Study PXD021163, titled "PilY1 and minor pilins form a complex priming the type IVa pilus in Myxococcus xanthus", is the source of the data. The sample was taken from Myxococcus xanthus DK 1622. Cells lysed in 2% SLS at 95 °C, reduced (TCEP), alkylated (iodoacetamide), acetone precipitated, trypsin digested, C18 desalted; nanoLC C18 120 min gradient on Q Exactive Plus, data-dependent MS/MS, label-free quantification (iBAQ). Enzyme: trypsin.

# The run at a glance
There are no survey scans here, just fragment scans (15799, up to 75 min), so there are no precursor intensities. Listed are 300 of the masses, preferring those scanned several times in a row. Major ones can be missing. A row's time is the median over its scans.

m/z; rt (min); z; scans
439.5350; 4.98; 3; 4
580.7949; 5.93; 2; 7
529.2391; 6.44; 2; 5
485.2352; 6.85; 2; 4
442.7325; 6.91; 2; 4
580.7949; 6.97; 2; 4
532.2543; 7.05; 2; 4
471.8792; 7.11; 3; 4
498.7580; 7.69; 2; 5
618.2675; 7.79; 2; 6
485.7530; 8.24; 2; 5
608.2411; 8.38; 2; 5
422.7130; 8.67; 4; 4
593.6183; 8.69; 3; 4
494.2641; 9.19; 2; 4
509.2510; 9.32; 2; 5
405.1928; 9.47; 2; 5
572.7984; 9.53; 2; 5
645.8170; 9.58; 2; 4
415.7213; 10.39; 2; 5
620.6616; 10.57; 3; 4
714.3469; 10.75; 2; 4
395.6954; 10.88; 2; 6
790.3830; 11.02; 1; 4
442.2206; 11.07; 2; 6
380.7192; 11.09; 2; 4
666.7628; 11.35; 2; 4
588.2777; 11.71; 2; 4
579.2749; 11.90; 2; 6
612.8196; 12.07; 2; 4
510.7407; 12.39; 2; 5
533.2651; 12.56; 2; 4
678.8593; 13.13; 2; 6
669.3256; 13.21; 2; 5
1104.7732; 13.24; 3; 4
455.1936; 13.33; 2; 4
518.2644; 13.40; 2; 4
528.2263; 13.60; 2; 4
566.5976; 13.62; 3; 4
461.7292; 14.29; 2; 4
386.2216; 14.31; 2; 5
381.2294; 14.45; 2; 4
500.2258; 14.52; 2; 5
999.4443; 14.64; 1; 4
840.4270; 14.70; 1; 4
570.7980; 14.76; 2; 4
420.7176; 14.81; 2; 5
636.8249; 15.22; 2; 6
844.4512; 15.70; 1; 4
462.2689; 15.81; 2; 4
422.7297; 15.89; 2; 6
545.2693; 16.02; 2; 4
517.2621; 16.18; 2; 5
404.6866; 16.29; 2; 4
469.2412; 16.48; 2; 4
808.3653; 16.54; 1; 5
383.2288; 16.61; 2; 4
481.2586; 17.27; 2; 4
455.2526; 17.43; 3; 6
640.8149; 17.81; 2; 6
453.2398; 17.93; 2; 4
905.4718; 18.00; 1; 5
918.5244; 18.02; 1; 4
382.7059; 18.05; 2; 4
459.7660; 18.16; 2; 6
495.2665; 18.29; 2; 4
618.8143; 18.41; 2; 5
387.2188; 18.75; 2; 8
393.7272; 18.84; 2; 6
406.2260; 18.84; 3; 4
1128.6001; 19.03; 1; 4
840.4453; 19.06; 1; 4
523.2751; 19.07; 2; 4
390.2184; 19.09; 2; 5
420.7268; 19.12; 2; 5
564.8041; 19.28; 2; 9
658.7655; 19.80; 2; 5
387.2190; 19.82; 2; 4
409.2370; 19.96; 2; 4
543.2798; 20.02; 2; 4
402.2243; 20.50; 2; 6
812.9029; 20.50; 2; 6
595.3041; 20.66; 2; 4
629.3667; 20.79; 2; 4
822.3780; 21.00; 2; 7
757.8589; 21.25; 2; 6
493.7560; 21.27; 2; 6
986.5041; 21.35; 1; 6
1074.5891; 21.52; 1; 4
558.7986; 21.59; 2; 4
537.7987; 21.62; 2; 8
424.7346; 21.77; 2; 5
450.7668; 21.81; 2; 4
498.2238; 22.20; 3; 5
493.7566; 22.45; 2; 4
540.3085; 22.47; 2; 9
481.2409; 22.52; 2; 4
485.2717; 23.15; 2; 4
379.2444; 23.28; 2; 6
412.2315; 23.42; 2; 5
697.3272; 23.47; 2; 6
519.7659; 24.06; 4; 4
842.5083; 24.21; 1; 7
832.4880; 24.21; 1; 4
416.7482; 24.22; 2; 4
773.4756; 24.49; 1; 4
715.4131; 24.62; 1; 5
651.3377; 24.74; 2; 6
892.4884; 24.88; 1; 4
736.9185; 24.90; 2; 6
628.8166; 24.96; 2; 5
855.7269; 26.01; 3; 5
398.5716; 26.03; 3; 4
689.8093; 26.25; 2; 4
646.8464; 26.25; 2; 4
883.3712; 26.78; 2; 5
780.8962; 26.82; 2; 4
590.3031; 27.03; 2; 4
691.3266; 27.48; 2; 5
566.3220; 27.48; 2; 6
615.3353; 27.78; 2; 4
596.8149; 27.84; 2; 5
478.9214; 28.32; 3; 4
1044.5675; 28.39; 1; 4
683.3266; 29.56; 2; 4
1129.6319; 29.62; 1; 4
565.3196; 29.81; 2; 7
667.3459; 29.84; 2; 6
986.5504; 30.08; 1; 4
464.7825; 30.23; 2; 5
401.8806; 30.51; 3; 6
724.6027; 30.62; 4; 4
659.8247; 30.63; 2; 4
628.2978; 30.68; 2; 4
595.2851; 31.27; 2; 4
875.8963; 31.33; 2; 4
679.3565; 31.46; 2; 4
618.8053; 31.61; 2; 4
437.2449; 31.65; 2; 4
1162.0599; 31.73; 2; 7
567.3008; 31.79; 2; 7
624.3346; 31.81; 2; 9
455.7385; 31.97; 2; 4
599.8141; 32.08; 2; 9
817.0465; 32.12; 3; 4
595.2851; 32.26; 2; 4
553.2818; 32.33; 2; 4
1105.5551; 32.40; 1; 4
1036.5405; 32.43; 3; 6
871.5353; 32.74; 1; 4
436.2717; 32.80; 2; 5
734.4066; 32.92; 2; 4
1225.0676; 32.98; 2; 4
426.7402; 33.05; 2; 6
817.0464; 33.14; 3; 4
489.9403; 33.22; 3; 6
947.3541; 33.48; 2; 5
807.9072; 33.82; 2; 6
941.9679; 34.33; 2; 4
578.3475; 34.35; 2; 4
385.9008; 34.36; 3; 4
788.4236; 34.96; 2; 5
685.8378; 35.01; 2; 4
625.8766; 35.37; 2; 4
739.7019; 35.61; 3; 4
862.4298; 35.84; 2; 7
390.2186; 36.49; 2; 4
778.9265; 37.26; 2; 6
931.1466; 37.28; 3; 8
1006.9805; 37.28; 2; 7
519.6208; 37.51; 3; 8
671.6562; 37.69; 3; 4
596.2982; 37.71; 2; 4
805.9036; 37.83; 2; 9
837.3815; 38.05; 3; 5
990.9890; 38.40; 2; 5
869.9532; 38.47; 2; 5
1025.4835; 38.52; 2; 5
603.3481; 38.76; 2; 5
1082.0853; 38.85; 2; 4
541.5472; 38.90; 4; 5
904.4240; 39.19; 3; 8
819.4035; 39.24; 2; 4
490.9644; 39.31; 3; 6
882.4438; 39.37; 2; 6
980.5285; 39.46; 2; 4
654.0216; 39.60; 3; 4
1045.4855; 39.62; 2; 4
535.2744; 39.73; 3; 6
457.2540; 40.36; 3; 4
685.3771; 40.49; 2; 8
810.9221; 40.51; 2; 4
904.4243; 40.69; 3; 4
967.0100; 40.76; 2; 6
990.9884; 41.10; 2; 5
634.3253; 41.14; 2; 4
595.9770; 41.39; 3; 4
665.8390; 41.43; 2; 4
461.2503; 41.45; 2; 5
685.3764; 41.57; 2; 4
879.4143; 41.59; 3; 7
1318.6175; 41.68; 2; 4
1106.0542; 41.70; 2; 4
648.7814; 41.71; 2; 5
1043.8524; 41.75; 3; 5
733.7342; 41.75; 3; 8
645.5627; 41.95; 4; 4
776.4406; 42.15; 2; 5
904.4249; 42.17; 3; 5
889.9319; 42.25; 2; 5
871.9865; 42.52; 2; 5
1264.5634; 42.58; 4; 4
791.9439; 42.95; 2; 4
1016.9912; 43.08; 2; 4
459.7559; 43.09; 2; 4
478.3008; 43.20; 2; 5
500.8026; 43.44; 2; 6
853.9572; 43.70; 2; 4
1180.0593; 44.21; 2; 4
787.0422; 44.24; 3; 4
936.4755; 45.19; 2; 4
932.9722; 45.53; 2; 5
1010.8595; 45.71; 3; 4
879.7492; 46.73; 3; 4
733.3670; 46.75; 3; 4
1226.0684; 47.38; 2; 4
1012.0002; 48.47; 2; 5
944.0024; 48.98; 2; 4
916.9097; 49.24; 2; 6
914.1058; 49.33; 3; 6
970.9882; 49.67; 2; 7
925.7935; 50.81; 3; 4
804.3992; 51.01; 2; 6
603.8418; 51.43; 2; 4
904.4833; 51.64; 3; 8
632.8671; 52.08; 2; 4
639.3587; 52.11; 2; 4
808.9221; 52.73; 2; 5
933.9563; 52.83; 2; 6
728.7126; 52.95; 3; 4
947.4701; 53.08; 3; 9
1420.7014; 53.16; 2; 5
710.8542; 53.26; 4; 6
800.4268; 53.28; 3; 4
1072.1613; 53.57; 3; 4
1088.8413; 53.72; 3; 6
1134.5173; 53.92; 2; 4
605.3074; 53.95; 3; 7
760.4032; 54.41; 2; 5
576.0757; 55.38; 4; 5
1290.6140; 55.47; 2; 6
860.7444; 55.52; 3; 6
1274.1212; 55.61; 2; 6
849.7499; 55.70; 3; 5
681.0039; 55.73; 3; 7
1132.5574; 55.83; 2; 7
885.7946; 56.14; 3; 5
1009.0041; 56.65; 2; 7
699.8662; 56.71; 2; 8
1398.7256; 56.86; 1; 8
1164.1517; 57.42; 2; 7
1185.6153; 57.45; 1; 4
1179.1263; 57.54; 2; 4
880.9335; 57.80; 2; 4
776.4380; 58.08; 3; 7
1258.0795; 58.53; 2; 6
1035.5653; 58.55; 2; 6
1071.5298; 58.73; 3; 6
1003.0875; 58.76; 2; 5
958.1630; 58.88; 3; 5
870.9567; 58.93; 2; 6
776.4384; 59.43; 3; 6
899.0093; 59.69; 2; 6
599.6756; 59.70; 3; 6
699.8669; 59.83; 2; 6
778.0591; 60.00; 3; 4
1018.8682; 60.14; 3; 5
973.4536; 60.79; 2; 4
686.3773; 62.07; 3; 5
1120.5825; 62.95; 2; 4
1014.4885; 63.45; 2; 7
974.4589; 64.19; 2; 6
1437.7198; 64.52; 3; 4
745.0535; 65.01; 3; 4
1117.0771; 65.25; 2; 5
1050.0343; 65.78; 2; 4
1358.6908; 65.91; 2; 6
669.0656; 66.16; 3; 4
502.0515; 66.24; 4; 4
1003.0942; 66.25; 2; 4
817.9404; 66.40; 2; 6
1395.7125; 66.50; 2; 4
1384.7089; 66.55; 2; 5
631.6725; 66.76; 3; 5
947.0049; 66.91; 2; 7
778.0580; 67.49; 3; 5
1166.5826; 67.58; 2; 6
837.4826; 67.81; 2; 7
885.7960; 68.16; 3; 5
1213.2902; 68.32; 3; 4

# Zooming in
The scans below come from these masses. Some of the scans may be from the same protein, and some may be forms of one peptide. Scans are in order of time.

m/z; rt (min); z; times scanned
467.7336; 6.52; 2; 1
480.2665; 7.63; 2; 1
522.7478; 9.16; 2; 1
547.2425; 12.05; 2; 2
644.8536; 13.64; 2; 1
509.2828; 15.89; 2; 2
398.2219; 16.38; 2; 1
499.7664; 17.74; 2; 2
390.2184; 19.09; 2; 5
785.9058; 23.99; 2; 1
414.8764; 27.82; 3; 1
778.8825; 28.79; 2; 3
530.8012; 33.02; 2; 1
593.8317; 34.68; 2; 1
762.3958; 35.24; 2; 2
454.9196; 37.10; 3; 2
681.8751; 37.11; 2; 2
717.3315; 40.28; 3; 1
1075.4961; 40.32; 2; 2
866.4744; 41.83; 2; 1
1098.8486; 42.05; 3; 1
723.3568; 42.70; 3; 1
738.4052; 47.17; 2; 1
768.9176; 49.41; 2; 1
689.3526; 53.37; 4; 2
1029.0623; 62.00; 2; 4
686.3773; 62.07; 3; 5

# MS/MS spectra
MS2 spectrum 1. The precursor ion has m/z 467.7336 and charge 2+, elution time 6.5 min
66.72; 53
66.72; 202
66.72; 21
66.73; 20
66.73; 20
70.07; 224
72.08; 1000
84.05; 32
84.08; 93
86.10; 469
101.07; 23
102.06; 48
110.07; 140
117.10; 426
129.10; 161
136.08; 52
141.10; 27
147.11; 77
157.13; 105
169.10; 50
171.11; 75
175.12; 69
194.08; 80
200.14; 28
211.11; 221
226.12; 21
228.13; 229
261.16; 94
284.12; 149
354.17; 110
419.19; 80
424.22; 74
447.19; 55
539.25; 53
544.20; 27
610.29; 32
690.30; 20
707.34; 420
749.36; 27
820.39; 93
Match: VQPADYNK
Confidence: confident, 99%
Other candidates: nothing close
Protein: Peptidyl-dipeptidase A (MXAN_3581, Q1D6F2)
Ion assignments: 147.11 y1; 261.16 y2; 424.22 y3; 539.25 y4; 610.29 y5; 707.34 y6; 354.17 y6++; 228.13 b2; 129.10 y1-H2O; 690.30 y6-NH3; 211.11 b2-NH3; 200.14 a2; 141.10 int. PA-CO; 169.10 int. PA; 226.12 int. QP; 284.12 int. PAD; 447.19 int. PADY; 70.07 imm. P; 72.08 imm. V; 84.05 imm. Q-NH3; 84.08 imm. K-NH3; 101.07 imm. Q; 136.08 imm. Y

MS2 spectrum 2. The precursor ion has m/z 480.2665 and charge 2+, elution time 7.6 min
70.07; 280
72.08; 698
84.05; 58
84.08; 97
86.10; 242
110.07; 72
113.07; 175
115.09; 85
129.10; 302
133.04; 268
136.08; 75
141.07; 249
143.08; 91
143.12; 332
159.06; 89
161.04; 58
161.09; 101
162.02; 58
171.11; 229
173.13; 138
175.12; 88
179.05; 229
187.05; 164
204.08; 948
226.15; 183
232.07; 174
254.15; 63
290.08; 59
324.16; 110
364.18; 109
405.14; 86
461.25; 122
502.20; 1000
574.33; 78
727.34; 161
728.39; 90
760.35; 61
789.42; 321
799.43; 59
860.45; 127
Match: VAGGTISQAR
Confidence: confident, 99%
Other candidates: nothing close
Protein: Aspartate ammonia-lyase (MXAN_3400, Q1D6X6)
Ion assignments: 175.12 y1; 461.25 y4; 574.33 y5; 789.42 y8; 860.45 y9; 171.11 b2; 143.12 a2; 72.08 imm. V; 84.05 imm. Q-NH3; 86.10 imm. L/I

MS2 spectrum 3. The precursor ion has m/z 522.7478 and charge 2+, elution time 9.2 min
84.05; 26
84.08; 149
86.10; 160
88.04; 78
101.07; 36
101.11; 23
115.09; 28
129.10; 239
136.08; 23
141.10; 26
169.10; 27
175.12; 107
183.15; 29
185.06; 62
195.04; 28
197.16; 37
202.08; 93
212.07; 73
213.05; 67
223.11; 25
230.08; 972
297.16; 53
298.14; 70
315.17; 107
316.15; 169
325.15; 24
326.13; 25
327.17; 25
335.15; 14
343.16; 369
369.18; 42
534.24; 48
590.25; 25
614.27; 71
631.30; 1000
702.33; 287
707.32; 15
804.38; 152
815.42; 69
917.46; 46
Match: DNLAPAQC[Carbamidomethyl]R
Confidence: confident, 99%
Other candidates: nothing close
Protein: PAP2 family protein (MXAN_2614, Q1D940)
Ion assignments: 175.12 y1; 335.15 y2; 534.24 y4; 631.30 y5; 316.15 y5++; 702.33 y6; 815.42 y7; 230.08 b2; 343.16 b3; 614.27 y5-NH3; 212.07 b2-H2O; 213.05 b2-NH3; 325.15 b3-H2O; 326.13 b3-NH3; 88.04 a1; 202.08 a2; 315.17 a3; 141.10 int. AP-CO; 169.10 int. AP; 297.16 int. PAQ; 84.05 imm. Q-NH3; 86.10 imm. L/I; 101.07 imm. Q

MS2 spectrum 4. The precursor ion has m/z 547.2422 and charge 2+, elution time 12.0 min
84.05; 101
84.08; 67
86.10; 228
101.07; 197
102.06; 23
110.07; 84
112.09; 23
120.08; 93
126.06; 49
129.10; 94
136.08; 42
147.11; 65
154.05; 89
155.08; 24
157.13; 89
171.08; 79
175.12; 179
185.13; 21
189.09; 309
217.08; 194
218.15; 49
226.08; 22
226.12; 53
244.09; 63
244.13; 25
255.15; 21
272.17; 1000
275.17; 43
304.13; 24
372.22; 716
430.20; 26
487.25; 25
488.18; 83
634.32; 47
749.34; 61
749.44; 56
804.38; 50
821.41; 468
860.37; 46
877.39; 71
Match: SEQDFDPGAK
Confidence: confident, 99%
Other candidates: nothing close
Protein: Peptidyl-dipeptidase A (MXAN_3581, Q1D6F2)
Ion assignments: 147.11 y1; 218.15 y2; 275.17 y3; 372.22 y4; 487.25 y5; 244.13 y5++; 634.32 y6; 749.34 y7; 877.39 y8; 217.08 b2; 129.10 y1-H2O; 860.37 y8-NH3; 430.20 y8-H2O++; 189.09 a2; 226.12 int. PGA; 84.05 imm. E-H2O; 84.08 imm. K-NH3; 101.07 imm. Q; 102.06 imm. E; 120.08 imm. F

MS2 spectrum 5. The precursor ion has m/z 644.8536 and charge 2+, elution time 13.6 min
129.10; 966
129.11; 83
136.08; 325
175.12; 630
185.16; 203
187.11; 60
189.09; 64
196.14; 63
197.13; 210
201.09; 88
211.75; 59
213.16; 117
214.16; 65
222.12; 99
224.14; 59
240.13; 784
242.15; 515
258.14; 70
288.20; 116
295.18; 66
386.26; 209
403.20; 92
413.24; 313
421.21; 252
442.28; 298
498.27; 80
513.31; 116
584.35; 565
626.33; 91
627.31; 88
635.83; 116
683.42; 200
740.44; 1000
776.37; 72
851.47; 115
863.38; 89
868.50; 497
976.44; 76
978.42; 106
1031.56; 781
Match: EKYQGVAAPVAR
Confidence: confident, 99%
Other candidates: nothing close
Protein: Peptidyl-dipeptidase A (MXAN_3581, Q1D6F2)
Ion assignments: 175.12 y1; 442.28 y4; 513.31 y5; 584.35 y6; 683.42 y7; 740.44 y8; 868.50 y9; 1031.56 y10; 258.14 b2; 421.21 b3; 851.47 y9-NH3; 240.13 b2-H2O; 403.20 b3-H2O; 197.13 int. PV; 242.15 int. VAA; 136.08 imm. Y

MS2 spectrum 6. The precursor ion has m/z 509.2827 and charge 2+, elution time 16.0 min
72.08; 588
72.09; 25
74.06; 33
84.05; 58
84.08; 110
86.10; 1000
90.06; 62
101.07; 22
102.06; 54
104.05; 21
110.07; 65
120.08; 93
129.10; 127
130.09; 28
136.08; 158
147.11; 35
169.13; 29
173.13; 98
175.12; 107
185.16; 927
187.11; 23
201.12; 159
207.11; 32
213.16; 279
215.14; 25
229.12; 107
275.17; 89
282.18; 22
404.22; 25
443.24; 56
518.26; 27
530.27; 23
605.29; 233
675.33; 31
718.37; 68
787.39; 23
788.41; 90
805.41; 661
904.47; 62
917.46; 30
Match: LVSISNEGAK
Confidence: possible, 50%
Other candidates: LVSLSNEGAK (possible, 50%)
Leucine and isoleucine cannot be told apart here.
Protein: Peptidyl-dipeptidase A (MXAN_3581, Q1D6F2)
Ion assignments under the best match: 147.11 y1; 275.17 y3; 404.22 y4; 518.26 y5; 605.29 y6; 718.37 y7; 805.41 y8; 904.47 y9; 213.16 b2; 129.10 y1-H2O; 130.09 y1-NH3; 201.12 y2-NH3; 787.39 y8-H2O; 282.18 b3-H2O; 185.16 a2; 187.11 int. VS; 72.08 imm. V; 84.05 imm. E-H2O; 84.08 imm. K-NH3; 86.10 imm. L/I; 102.06 imm. E

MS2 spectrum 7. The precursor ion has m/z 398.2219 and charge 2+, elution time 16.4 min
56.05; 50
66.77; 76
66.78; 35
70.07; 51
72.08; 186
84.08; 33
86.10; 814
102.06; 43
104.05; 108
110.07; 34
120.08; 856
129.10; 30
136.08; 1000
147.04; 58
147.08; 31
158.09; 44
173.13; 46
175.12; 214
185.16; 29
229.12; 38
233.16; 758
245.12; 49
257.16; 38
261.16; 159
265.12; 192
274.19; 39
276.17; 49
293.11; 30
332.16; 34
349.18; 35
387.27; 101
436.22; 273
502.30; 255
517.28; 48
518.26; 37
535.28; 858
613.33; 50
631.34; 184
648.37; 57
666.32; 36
Match: FIVSSSR
Confidence: confident, 99%
Other candidates: nothing close
Protein: Lipoprotein (MXAN_1689, Q1DBN2)
Ion assignments: 175.12 y1; 349.18 y3; 436.22 y4; 535.28 y5; 648.37 y6; 261.16 b2; 158.09 y1-NH3; 245.12 y2-NH3; 332.16 y3-NH3; 517.28 y5-H2O; 518.26 y5-NH3; 631.34 y6-NH3; 233.16 a2; 72.08 imm. V; 86.10 imm. L/I; 120.08 imm. F

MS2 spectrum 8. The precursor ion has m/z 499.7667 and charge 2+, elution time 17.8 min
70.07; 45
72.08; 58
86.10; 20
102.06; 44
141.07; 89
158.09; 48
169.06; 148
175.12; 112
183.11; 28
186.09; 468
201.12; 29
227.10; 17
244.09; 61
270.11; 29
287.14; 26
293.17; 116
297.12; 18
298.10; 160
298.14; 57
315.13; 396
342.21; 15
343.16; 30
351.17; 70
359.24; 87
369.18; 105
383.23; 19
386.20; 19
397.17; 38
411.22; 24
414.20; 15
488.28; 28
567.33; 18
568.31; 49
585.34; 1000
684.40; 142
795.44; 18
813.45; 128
Match: ANEVPEAIR
Confidence: confident, 99%
Other candidates: nothing close
Protein: Small ribosomal subunit protein uS5 (rpsE, Q1D758)
Ion assignments: 175.12 y1; 359.24 y3; 488.28 y4; 585.34 y5; 293.17 y5++; 684.40 y6; 813.45 y7; 186.09 b2; 315.13 b3; 414.20 b4; 342.21 y3-NH3; 567.33 y5-H2O; 568.31 y5-NH3; 795.44 y7-H2O; 169.06 b2-NH3; 297.12 b3-H2O; 298.10 b3-NH3; 397.17 b4-NH3; 158.09 a2; 287.14 a3; 386.20 a4; 227.10 int. PE; 244.09 int. NE; 298.14 int. PEA; 343.16 int. NEV; 411.22 int. PEAI; 70.07 imm. P; 72.08 imm. V; 86.10 imm. L/I; 102.06 imm. E

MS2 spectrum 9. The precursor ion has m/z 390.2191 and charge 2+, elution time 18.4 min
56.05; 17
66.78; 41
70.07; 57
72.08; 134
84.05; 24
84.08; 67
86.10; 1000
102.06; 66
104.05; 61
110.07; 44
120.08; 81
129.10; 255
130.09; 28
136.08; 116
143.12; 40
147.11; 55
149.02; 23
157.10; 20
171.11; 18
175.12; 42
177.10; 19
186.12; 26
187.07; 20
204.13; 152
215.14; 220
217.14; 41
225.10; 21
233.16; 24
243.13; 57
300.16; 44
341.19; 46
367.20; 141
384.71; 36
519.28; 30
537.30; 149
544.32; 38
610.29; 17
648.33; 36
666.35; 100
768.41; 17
Match: LEGLYGK
Confidence: confident, 99%
Other candidates: nothing close
Protein: Peptidyl-dipeptidase A (MXAN_3581, Q1D6F2)
Ion assignments: 147.11 y1; 204.13 y2; 367.20 y3; 537.30 y5; 666.35 y6; 243.13 b2; 300.16 b3; 129.10 y1-H2O; 130.09 y1-NH3; 186.12 y2-H2O; 648.33 y6-H2O; 215.14 a2; 143.12 int. GL-CO; 171.11 int. GL; 187.07 int. EG; 84.05 imm. E-H2O; 84.08 imm. K-NH3; 86.10 imm. L/I; 102.06 imm. E; 136.08 imm. Y

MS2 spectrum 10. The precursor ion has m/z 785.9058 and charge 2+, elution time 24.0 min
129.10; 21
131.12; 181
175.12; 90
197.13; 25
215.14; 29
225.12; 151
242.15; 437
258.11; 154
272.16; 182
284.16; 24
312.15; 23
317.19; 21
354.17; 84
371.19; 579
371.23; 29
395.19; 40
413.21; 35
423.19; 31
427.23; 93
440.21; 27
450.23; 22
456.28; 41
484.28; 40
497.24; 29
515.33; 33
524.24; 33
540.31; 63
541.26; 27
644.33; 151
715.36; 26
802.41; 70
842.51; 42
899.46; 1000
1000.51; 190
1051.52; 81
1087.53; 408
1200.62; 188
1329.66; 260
Match: IQELSTPSAPTEAAR
Confidence: confident, 99%
Other candidates: nothing close
Protein: Thiol:disulfide interchange protein DsbE (dsbE, Q1D7C2)
Ion assignments: 175.12 y1; 317.19 y3; 644.33 y6; 715.36 y7; 802.41 y8; 899.46 y9; 450.23 y9++; 1000.51 y10; 1087.53 y11; 1200.62 y12; 1329.66 y13; 242.15 b2; 371.19 b3; 484.28 b4; 225.12 b2-NH3; 354.17 b3-NH3; 456.28 a4; 258.11 int. QE

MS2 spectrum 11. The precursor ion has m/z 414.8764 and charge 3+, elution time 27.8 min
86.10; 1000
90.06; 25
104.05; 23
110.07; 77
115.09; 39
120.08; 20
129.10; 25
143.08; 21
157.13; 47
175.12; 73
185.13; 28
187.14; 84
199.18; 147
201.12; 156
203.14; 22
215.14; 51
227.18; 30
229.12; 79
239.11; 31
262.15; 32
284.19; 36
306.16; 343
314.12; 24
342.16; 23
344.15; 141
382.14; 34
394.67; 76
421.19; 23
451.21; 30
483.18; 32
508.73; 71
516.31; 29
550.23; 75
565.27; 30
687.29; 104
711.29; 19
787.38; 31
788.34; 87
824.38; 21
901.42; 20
Match: ILDLTHEDMR
Confidence: confident, 99%
Other candidates: nothing close
Protein: Glyceraldehyde-3-phosphate dehydrogenase (gapA, Q1D8J1)
Ion assignments: 175.12 y1; 306.16 y2; 421.19 y3; 550.23 y4; 687.29 y5; 344.15 y5++; 788.34 y6; 394.67 y6++; 901.42 y7; 451.21 y7++; 508.73 y8++; 565.27 y9++; 227.18 b2; 199.18 a2; 187.14 int. LT-CO; 201.12 int. LD-CO; 215.14 int. LT; 229.12 int. LD; 239.11 int. TH; 382.14 int. HED; 483.18 int. THED; 86.10 imm. L/I; 104.05 imm. M; 110.07 imm. H

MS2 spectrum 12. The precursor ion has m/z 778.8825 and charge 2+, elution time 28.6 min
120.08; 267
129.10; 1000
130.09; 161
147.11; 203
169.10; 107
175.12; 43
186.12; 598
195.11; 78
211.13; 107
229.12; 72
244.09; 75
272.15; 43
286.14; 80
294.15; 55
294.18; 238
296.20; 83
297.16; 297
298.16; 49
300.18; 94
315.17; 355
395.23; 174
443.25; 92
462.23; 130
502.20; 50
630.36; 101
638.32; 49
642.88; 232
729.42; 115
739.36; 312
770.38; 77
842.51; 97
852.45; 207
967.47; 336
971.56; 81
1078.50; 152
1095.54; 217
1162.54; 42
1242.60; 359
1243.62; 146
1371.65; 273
Match: GKEFQDITNETFK
Confidence: confident, 99%
Other candidates: nothing close
Protein: Alkyl hydroperoxide reductase C (ahpC, Q1DC07)
Ion assignments: 147.11 y1; 294.18 y2; 395.23 y3; 638.32 y5; 739.36 y6; 852.45 y7; 967.47 y8; 1095.54 y9; 1242.60 y10; 1371.65 y11; 186.12 b2; 315.17 b3; 462.23 b4; 1162.54 b10; 129.10 y1-H2O; 130.09 y1-NH3; 1078.50 y9-NH3; 169.10 b2-NH3; 297.16 b3-H2O; 770.38 precursor-NH3++; 229.12 int. DI; 244.09 int. QD; 120.08 imm. F

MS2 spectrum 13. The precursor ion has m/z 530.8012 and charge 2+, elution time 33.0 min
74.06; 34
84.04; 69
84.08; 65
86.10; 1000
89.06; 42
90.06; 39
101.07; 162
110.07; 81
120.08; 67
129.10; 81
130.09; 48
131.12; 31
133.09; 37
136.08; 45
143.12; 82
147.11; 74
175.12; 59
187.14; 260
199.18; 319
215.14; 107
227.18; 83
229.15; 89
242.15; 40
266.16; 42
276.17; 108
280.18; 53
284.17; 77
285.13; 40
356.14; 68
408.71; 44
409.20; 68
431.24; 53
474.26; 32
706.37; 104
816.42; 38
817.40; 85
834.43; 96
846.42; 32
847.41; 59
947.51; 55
Match: ILQFQFHK
Confidence: confident, 99%
Other candidates: nothing close
Protein: Peptidyl-dipeptidase A (MXAN_3581, Q1D6F2)
Ion assignments: 147.11 y1; 284.17 y2; 431.24 y3; 706.37 y5; 834.43 y6; 947.51 y7; 474.26 y7++; 227.18 b2; 129.10 y1-H2O; 130.09 y1-NH3; 266.16 y2-H2O; 817.40 y6-NH3; 409.20 y6-NH3++; 199.18 a2; 242.15 int. LQ; 285.13 int. FH; 84.04 imm. Q-NH3; 84.08 imm. K-NH3; 86.10 imm. L/I; 101.07 imm. Q; 110.07 imm. H; 120.08 imm. F

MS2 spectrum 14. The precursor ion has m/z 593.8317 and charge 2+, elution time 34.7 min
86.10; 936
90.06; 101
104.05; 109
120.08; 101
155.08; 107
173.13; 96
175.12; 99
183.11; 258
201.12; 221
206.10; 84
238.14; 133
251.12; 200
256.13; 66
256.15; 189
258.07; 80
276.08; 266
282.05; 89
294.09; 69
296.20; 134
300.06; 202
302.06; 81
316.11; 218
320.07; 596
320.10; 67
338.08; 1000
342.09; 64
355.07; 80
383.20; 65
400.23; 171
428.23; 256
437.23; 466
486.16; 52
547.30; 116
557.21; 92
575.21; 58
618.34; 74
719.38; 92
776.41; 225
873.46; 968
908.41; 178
Match: VTIPGTAFPQR
Confidence: confident, 99%
Other candidates: nothing close
Protein: Lipoprotein (MXAN_2722, Q1D8T4)
Ion assignments: 175.12 y1; 400.23 y3; 547.30 y4; 618.34 y5; 719.38 y6; 776.41 y7; 873.46 y8; 437.23 y8++; 201.12 b2; 383.20 y3-NH3; 428.23 y8-H2O++; 183.11 b2-H2O; 296.20 b3-H2O; 173.13 a2; 155.08 int. PG; 256.13 int. PGT; 86.10 imm. L/I; 120.08 imm. F

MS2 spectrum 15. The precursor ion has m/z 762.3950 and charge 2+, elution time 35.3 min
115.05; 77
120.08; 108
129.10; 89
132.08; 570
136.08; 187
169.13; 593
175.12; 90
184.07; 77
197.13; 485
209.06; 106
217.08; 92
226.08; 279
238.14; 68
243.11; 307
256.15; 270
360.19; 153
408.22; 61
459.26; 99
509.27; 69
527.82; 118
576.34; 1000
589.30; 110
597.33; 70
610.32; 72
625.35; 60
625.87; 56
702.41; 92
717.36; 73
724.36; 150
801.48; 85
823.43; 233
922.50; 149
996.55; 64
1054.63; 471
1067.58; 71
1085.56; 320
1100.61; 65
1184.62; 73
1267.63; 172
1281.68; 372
Match: NQPVYVVNTTFGGK
Confidence: confident, 99%
Other candidates: nothing close
Protein: Lipoprotein (MXAN_2793, Q1D8L3)
Ion assignments: 408.22 y4; 509.27 y5; 610.32 y6; 724.36 y7; 823.43 y8; 922.50 y9; 1085.56 y10; 1184.62 y11; 1281.68 y12; 243.11 b2; 129.10 y1-H2O; 226.08 b2-NH3; 360.19 int. PVY; 459.26 int. PVYV; 120.08 imm. F; 136.08 imm. Y

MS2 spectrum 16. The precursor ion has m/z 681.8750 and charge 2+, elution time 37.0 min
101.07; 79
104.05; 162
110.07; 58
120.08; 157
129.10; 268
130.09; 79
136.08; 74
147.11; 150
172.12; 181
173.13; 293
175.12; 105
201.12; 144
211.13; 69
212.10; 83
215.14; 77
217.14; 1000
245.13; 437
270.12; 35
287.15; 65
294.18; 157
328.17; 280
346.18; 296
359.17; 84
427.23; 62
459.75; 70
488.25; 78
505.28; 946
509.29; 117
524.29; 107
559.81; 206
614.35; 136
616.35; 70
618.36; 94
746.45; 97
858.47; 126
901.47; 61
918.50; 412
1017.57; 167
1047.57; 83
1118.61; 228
Match: MLTVGDKIPNFK
Confidence: confident, 99%
Other candidates: nothing close
Protein: Alkyl hydroperoxide reductase C (ahpC, Q1DC07)
Ion assignments: 147.11 y1; 294.18 y2; 505.28 y4; 618.36 y5; 746.45 y6; 918.50 y8; 459.75 y8++; 1017.57 y9; 509.29 y9++; 1118.61 y10; 559.81 y10++; 616.35 y11++; 245.13 b2; 346.18 b3; 858.47 b8; 129.10 y1-H2O; 130.09 y1-NH3; 488.25 y4-NH3; 328.17 b3-H2O; 427.23 b4-H2O; 217.14 a2; 173.13 int. TV-CO; 201.12 int. TV; 212.10 int. PN; 215.14 int. LT; 359.17 int. PNF; 104.05 imm. M; 120.08 imm. F

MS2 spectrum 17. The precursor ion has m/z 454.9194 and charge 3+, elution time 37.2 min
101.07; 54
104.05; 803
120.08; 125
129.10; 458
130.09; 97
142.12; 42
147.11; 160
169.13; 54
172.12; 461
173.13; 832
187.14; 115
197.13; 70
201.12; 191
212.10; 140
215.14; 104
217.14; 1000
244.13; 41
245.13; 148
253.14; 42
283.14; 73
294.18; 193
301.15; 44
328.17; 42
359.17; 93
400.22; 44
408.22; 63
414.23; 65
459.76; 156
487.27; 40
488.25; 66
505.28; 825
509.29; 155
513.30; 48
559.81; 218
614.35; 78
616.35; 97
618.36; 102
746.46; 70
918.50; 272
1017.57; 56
The same neutral mass as scan 16, at another charge and at about the same time. Recurring here: that scan's y5, y6, y8, y8++, y9, y9++, y10++ and y11++.
Match: MLTVGDKIPNFK
Confidence: confident, 99%
Other candidates: nothing close
Protein: Alkyl hydroperoxide reductase C (ahpC, Q1DC07)
Ion assignments: 147.11 y1; 294.18 y2; 408.22 y3; 505.28 y4; 253.14 y4++; 618.36 y5; 746.46 y6; 918.50 y8; 459.76 y8++; 1017.57 y9; 509.29 y9++; 559.81 y10++; 616.35 y11++; 245.13 b2; 129.10 y1-H2O; 130.09 y1-NH3; 487.27 y4-H2O; 488.25 y4-NH3; 328.17 b3-H2O; 217.14 a2; 173.13 int. TV-CO; 187.14 int. LT-CO; 197.13 int. LT-H2O; 201.12 int. TV; 212.10 int. PN; 215.14 int. LT; 244.13 int. DK; 301.15 int. GDK; 359.17 int. PNF; 400.22 int. VGDK; 414.23 int. GDKI; 104.05 imm. M; 120.08 imm. F

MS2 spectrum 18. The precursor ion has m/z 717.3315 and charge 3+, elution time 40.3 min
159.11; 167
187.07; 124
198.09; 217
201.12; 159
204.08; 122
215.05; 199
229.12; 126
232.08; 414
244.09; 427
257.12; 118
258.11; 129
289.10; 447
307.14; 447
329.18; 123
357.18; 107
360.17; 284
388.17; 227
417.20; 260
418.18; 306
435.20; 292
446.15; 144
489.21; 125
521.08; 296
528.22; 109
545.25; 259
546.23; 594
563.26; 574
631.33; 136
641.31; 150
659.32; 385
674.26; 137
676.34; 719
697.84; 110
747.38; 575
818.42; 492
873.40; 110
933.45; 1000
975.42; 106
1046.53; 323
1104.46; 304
Match: AC[Carbamidomethyl]GVTGLSDNELDAAIQQC[Carbamidomethyl]K
Confidence: confident, 99%
Other candidates: nothing close
Protein: Lipoprotein (MXAN_1468, Q1DC98)
Ion assignments: 307.14 y2; 435.20 y3; 563.26 y4; 676.34 y5; 747.38 y6; 818.42 y7; 933.45 y8; 1046.53 y9; 232.08 b2; 289.10 b3; 388.17 b4; 489.21 b5; 546.23 b6; 659.32 b7; 975.42 b10; 1104.46 b11; 418.18 y3-NH3; 545.25 y4-H2O; 873.40 y16-NH3++; 528.22 b6-H2O; 641.31 b7-H2O; 204.08 a2; 360.17 a4; 631.33 a7; 187.07 int. DA; 201.12 int. VT; 229.12 int. LD; 244.09 int. NE; 257.12 int. QQ; 258.11 int. DAA; 357.18 int. NEL; 446.15 int. SDNE

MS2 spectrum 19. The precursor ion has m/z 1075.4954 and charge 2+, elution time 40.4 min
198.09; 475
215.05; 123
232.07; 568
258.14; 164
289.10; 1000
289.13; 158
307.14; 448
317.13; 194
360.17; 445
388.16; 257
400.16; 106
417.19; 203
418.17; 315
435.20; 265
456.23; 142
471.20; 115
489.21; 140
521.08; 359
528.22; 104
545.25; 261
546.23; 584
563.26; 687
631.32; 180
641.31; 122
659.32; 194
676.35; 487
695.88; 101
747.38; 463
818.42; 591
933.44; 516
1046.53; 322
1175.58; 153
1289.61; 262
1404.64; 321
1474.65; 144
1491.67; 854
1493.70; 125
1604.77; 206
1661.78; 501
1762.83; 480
Same neutral mass as scan 18, at another charge and at about the same time. Shared peaks include that scan's y2, y3, y4, y5, y6, y7, y8 and y9.
Match: AC[Carbamidomethyl]GVTGLSDNELDAAIQQC[Carbamidomethyl]K
Confidence: confident, 99%
Other candidates: nothing close
Protein: Lipoprotein (MXAN_1468, Q1DC98)
Ion assignments: 307.14 y2; 435.20 y3; 563.26 y4; 676.35 y5; 747.38 y6; 818.42 y7; 933.44 y8; 1046.53 y9; 1175.58 y10; 1289.61 y11; 1404.64 y12; 1491.67 y13; 1661.78 y15; 1762.83 y16; 232.07 b2; 289.10 b3; 388.16 b4; 489.21 b5; 546.23 b6; 659.32 b7; 1474.65 b15; 289.13 y2-H2O; 417.19 y3-H2O; 418.17 y3-NH3; 545.25 y4-H2O; 471.20 b5-H2O; 528.22 b6-H2O; 641.31 b7-H2O; 360.17 a4; 631.32 a7; 258.14 int. GVT; 317.13 int. C[Carbamidomethyl]GV

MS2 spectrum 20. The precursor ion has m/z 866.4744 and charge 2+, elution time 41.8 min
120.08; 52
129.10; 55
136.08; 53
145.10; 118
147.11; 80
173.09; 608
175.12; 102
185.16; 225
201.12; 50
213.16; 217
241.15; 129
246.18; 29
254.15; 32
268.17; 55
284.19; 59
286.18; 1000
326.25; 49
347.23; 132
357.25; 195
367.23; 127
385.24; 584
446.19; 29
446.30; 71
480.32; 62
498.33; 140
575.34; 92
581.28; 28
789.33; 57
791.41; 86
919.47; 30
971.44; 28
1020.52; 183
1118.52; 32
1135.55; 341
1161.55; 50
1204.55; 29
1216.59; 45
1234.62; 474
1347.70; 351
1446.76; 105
Match: TALVIVDTQTDEVTVK
Confidence: confident, 99%
Other candidates: nothing close
Protein: Lipoprotein (MXAN_1689, Q1DBN2)
Ion assignments: 147.11 y1; 246.18 y2; 347.23 y3; 446.30 y4; 575.34 y5; 791.41 y7; 919.47 y8; 1020.52 y9; 1135.55 y10; 1234.62 y11; 1347.70 y12; 1446.76 y13; 173.09 b2; 286.18 b3; 385.24 b4; 498.33 b5; 129.10 y1-H2O; 1118.52 y10-NH3; 268.17 b3-H2O; 367.23 b4-H2O; 480.32 b5-H2O; 145.10 a2; 357.25 a4; 185.16 int. LV-CO; 201.12 int. VT; 213.16 int. LV; 326.25 int. LVI; 446.19 int. DTQT

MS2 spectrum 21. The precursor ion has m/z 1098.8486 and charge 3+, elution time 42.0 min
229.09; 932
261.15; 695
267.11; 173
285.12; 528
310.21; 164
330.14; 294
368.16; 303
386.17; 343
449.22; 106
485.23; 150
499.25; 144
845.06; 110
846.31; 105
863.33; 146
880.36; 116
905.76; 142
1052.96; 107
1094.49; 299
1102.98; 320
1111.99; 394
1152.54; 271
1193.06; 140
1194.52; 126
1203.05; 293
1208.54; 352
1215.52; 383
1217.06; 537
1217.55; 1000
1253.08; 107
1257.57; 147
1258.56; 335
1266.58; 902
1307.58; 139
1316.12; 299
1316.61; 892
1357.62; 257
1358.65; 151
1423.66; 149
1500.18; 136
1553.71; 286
Match: NNTGGSWYPTHPQISNHDDTPIVVTNSTIE
Confidence: probable, 90%
Other candidates: nothing close
Protein: Lipoprotein (MXAN_2793, Q1D8L3)
Ion assignments: 261.15 y2; 449.22 y4; 229.09 b2; 330.14 b3; 880.36 b8; 1215.52 b11; 1553.71 b14; 1111.99 b20++; 1217.06 b22++; 1266.58 b23++; 1316.12 b24++; 1423.66 b26++; 863.33 b8-NH3; 1102.98 b20-H2O++; 1208.54 b22-NH3++; 1257.57 b23-H2O++; 1357.62 b25-H2O++; 310.21 int. PIV; 1217.55 b22++ 13C; 1316.61 b24++ 13C

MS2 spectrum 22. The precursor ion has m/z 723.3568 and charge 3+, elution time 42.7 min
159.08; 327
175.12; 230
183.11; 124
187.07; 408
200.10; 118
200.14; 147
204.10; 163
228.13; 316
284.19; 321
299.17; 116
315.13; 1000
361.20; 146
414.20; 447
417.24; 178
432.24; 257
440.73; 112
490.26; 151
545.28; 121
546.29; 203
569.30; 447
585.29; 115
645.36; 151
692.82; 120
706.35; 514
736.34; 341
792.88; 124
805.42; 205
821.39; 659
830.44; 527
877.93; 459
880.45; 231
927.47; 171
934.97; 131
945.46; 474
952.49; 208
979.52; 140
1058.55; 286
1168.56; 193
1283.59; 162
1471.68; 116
Match: DAQVLGLSTDSEFVHHAWR
Confidence: confident, 99%
Other candidates: nothing close
Protein: Alkyl hydroperoxide reductase C (ahpC, Q1DC07)
Ion assignments: 175.12 y1; 361.20 y2; 432.24 y3; 569.30 y4; 706.35 y5; 805.42 y6; 952.49 y7; 1168.56 y9; 1283.59 y10; 692.82 y11++; 1471.68 y12; 736.34 y12++; 792.88 y13++; 821.39 y14++; 877.93 y15++; 927.47 y16++; 187.07 b2; 315.13 b3; 414.20 b4; 159.08 a2; 200.10 int. AQ; 200.14 int. QV-CO; 228.13 int. QV; 299.17 int. AQV

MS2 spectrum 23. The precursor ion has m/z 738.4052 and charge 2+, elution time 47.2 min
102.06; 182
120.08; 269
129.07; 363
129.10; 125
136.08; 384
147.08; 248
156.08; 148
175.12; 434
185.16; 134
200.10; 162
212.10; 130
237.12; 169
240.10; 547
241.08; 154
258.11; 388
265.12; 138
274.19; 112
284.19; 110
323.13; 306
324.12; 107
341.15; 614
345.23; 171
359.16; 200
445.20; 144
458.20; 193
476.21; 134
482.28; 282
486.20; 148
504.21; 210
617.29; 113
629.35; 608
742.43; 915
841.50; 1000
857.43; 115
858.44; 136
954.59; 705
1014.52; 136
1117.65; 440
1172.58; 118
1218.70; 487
Match: EQTYLVIFHAVR
Confidence: confident, 99%
Other candidates: nothing close
Protein: Lipoprotein (MXAN_2722, Q1D8T4)
Ion assignments: 175.12 y1; 274.19 y2; 345.23 y3; 482.28 y4; 629.35 y5; 742.43 y6; 841.50 y7; 954.59 y8; 1117.65 y9; 1218.70 y10; 258.11 b2; 359.16 b3; 240.10 b2-H2O; 241.08 b2-NH3; 341.15 b3-H2O; 504.21 b4-H2O; 617.29 b5-H2O; 102.06 a1; 237.12 int. TY-CO; 265.12 int. TY; 120.08 imm. F; 136.08 imm. Y

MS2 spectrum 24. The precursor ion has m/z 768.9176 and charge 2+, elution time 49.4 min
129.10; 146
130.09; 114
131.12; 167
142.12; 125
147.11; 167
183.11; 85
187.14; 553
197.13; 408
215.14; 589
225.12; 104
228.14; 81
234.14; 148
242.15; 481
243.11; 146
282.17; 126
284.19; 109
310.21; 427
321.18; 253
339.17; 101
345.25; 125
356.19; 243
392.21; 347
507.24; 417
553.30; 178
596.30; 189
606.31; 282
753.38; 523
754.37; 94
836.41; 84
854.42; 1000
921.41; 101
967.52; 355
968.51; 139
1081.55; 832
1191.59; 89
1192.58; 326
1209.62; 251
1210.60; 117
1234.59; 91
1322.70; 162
Match: LTLQNLTFVDASSK
Confidence: confident, 99%
Other candidates: nothing close
Protein: Lipoprotein (MXAN_2793, Q1D8L3)
Ion assignments: 147.11 y1; 234.14 y2; 321.18 y3; 392.21 y4; 507.24 y5; 606.31 y6; 753.38 y7; 854.42 y8; 967.52 y9; 1081.55 y10; 1209.62 y11; 1322.70 y12; 215.14 b2; 129.10 y1-H2O; 130.09 y1-NH3; 836.41 y8-H2O; 1191.59 y11-H2O; 1192.58 y11-NH3; 596.30 y11-H2O++; 197.13 b2-H2O; 310.21 b3-H2O; 553.30 b5-NH3; 187.14 a2; 228.14 int. NL; 242.15 int. LQ; 243.11 int. QN; 356.19 int. LQN

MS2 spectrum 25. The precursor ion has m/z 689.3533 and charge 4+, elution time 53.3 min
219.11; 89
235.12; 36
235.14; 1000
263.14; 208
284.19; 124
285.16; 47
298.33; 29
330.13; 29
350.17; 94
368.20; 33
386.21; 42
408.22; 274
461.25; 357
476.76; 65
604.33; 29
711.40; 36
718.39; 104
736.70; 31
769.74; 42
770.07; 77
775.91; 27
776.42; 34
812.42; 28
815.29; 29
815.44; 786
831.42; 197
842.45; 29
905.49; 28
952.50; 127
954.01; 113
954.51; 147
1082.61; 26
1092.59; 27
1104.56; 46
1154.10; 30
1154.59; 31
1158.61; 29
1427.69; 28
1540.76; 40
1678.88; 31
Match: YVGQVDDAPMKETIAALHPPEGFLR
Confidence: confident, 99%
Other candidates: nothing close
Protein: Lipoprotein (MXAN_2722, Q1D8T4)
Ion assignments: 718.39 y6; 815.44 y7; 408.22 y7++; 952.50 y8; 476.76 y8++; 604.33 y11++; 711.40 y13++; 775.91 y14++; 905.49 y16++; 954.01 y17++; 1104.56 y20++; 736.70 y20+++; 1154.10 y21++; 769.74 y21+++; 812.42 y22+++; 831.42 y23+++; 263.14 b2; 235.14 a2; 235.12 int. HP; 285.16 int. VGQ; 330.13 int. VDD; 770.07 y21+++ 13C; 954.51 y17++ 13C

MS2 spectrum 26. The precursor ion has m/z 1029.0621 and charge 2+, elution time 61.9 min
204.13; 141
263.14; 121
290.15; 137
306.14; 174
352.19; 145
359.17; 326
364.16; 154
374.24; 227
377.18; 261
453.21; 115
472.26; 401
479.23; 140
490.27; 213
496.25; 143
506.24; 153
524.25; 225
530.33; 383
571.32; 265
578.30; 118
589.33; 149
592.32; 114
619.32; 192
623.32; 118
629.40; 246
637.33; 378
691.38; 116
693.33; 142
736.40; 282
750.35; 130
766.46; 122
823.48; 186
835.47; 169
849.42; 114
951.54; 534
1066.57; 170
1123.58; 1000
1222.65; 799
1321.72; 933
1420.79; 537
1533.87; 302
Match: FSFAALVVVGDGAGHVGVGLGK
Confidence: confident, 99%
Other candidates: nothing close
Protein: Small ribosomal subunit protein uS5 (rpsE, Q1D758)
Ion assignments: 204.13 y2; 374.24 y4; 530.33 y6; 629.40 y7; 766.46 y8; 823.48 y9; 951.54 y11; 1066.57 y12; 1123.58 y13; 1222.65 y14; 1321.72 y15; 1420.79 y16; 1533.87 y17; 453.21 b4; 524.25 b5; 637.33 b6; 736.40 b7; 835.47 b8; 364.16 b3-H2O; 506.24 b5-H2O; 619.32 b6-H2O; 496.25 a5; 290.15 int. FAA; 306.14 int. SFA; 377.18 int. SFAA

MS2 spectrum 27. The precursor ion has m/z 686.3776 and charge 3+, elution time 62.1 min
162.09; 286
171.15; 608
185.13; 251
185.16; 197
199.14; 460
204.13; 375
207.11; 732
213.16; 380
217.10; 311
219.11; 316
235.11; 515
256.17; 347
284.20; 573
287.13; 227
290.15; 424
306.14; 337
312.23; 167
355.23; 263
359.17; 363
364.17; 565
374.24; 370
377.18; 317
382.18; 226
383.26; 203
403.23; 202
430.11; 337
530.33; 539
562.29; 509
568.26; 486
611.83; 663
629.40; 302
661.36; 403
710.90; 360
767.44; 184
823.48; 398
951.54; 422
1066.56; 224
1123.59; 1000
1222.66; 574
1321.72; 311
Same neutral mass as scan 26, in a different charge state and at about the same time. Shared peaks include that scan's y6, y7, y9, y11, y12, y13, y14 and y15.
Match: FSFAALVVVGDGAGHVGVGLGK
Confidence: confident, 99%
Other candidates: nothing close
Protein: Small ribosomal subunit protein uS5 (rpsE, Q1D758)
Ion assignments: 204.13 y2; 374.24 y4; 530.33 y6; 629.40 y7; 823.48 y9; 951.54 y11; 1066.56 y12; 1123.59 y13; 562.29 y13++; 1222.66 y14; 611.83 y14++; 1321.72 y15; 661.36 y15++; 710.90 y16++; 767.44 y17++; 235.11 b2; 382.18 b3; 217.10 b2-H2O; 364.17 b3-H2O; 207.11 a2; 171.15 int. VV-CO; 185.13 int. AL; 185.16 int. LV-CO; 199.14 int. VV; 213.16 int. LV; 219.11 int. FA; 256.17 int. AAL; 284.20 int. ALV; 290.15 int. FAA; 306.14 int. SFA; 312.23 int. LVV; 355.23 int. AALV; 377.18 int. SFAA; 383.26 int. ALVV; 403.23 int. FAAL

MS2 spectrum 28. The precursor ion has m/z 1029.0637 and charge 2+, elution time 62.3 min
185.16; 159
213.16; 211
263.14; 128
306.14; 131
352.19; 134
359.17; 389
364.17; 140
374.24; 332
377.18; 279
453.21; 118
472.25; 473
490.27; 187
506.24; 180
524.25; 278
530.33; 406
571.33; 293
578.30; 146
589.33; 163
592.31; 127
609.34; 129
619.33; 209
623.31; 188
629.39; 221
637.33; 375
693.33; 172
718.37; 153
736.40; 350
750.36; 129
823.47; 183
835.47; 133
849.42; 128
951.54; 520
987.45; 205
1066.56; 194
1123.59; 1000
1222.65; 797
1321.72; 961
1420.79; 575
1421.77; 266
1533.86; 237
The same neutral mass as scan 27, at another charge and at about the same time. Recurring here: that scan's y6, y7, y9, y11, y12, y13, y14 and y15.
Match: FSFAALVVVGDGAGHVGVGLGK
Confidence: confident, 99%
Other candidates: nothing close
Protein: Small ribosomal subunit protein uS5 (rpsE, Q1D758)
Ion assignments: 374.24 y4; 530.33 y6; 629.39 y7; 823.47 y9; 951.54 y11; 1066.56 y12; 1123.59 y13; 1222.65 y14; 1321.72 y15; 1420.79 y16; 1533.86 y17; 453.21 b4; 524.25 b5; 637.33 b6; 736.40 b7; 835.47 b8; 364.17 b3-H2O; 506.24 b5-H2O; 619.33 b6-H2O; 609.34 a6; 185.16 int. LV-CO; 213.16 int. LV; 306.14 int. SFA; 377.18 int. SFAA

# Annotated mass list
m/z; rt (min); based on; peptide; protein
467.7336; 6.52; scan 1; VQPADYNK; Peptidyl-dipeptidase A (Q1D6F2)
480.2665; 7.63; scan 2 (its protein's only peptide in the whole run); VAGGTISQAR; Aspartate ammonia-lyase (Q1D6X6) (rests on one peptide)
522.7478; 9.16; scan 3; DNLAPAQC[Carbamidomethyl]R; PAP2 family protein (Q1D940)
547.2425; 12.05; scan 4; SEQDFDPGAK; Peptidyl-dipeptidase A (Q1D6F2)
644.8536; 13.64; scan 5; EKYQGVAAPVAR; Peptidyl-dipeptidase A (Q1D6F2)
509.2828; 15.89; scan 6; LVSISNEGAK (I or L uncertain); Peptidyl-dipeptidase A (Q1D6F2)
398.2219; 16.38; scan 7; FIVSSSR; Lipoprotein (Q1DBN2)
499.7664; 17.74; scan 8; ANEVPEAIR; rpsE
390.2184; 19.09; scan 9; LEGLYGK; Peptidyl-dipeptidase A (Q1D6F2)
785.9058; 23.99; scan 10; IQELSTPSAPTEAAR; dsbE
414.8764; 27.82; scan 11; ILDLTHEDMR; gapA
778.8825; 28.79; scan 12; GKEFQDITNETFK; ahpC
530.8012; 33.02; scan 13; ILQFQFHK; Peptidyl-dipeptidase A (Q1D6F2)
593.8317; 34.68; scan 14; VTIPGTAFPQR; Lipoprotein (Q1D8T4)
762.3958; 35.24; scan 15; NQPVYVVNTTFGGK; Lipoprotein (Q1D8L3)
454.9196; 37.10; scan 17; MLTVGDKIPNFK; ahpC
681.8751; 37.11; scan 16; MLTVGDKIPNFK; ahpC
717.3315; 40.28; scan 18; AC[Carbamidomethyl]GVTGLSDNELDAAIQQC[Carbamidomethyl]K; Lipoprotein (Q1DC98)
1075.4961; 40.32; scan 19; AC[Carbamidomethyl]GVTGLSDNELDAAIQQC[Carbamidomethyl]K; Lipoprotein (Q1DC98)
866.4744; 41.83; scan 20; TALVIVDTQTDEVTVK; Lipoprotein (Q1DBN2)
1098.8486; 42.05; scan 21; NNTGGSWYPTHPQISNHDDTPIVVTNSTIE; Lipoprotein (Q1D8L3)
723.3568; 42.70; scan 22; DAQVLGLSTDSEFVHHAWR; ahpC
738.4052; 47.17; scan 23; EQTYLVIFHAVR; Lipoprotein (Q1D8T4)
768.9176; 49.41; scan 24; LTLQNLTFVDASSK; Lipoprotein (Q1D8L3)
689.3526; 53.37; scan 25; YVGQVDDAPMKETIAALHPPEGFLR; Lipoprotein (Q1D8T4)
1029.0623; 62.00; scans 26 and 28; FSFAALVVVGDGAGHVGVGLGK; rpsE
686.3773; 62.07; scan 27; FSFAALVVVGDGAGHVGVGLGK; rpsE

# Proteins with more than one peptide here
- Scans 1, 4, 5, 6, 9 and 13: 6 peptides of Peptidyl-dipeptidase A (MXAN_3581, Q1D6F2). These scans cover residues 152-158, 210-219, 486-493, 500-521 and 538-545 of its 624 residues.
- Scans 7 and 20: 2 peptides of Lipoprotein (MXAN_1689, Q1DBN2). These scans cover residues 89-95 and 210-225 of its 422 residues.
- Scans 8, 26, 27 and 28: 2 peptides of Small ribosomal subunit protein uS5 (rpsE, Q1D758). These scans cover residues 32-62 of its 173 residues.
- Scans 12, 16, 17 and 22: 3 peptides of Alkyl hydroperoxide reductase C (ahpC, Q1DC07). These scans cover residues 1-12, 22-34 and 69-87 of its 184 residues.
- Scans 14, 23 and 25: 3 peptides of Lipoprotein (MXAN_2722, Q1D8T4). These scans cover residues 168-192 and 258-280 of its 308 residues.
- Scans 15, 21 and 24: 3 peptides of Lipoprotein (MXAN_2793, Q1D8L3). These scans cover residues 173-186, 236-249 and 350-379 of its 379 residues.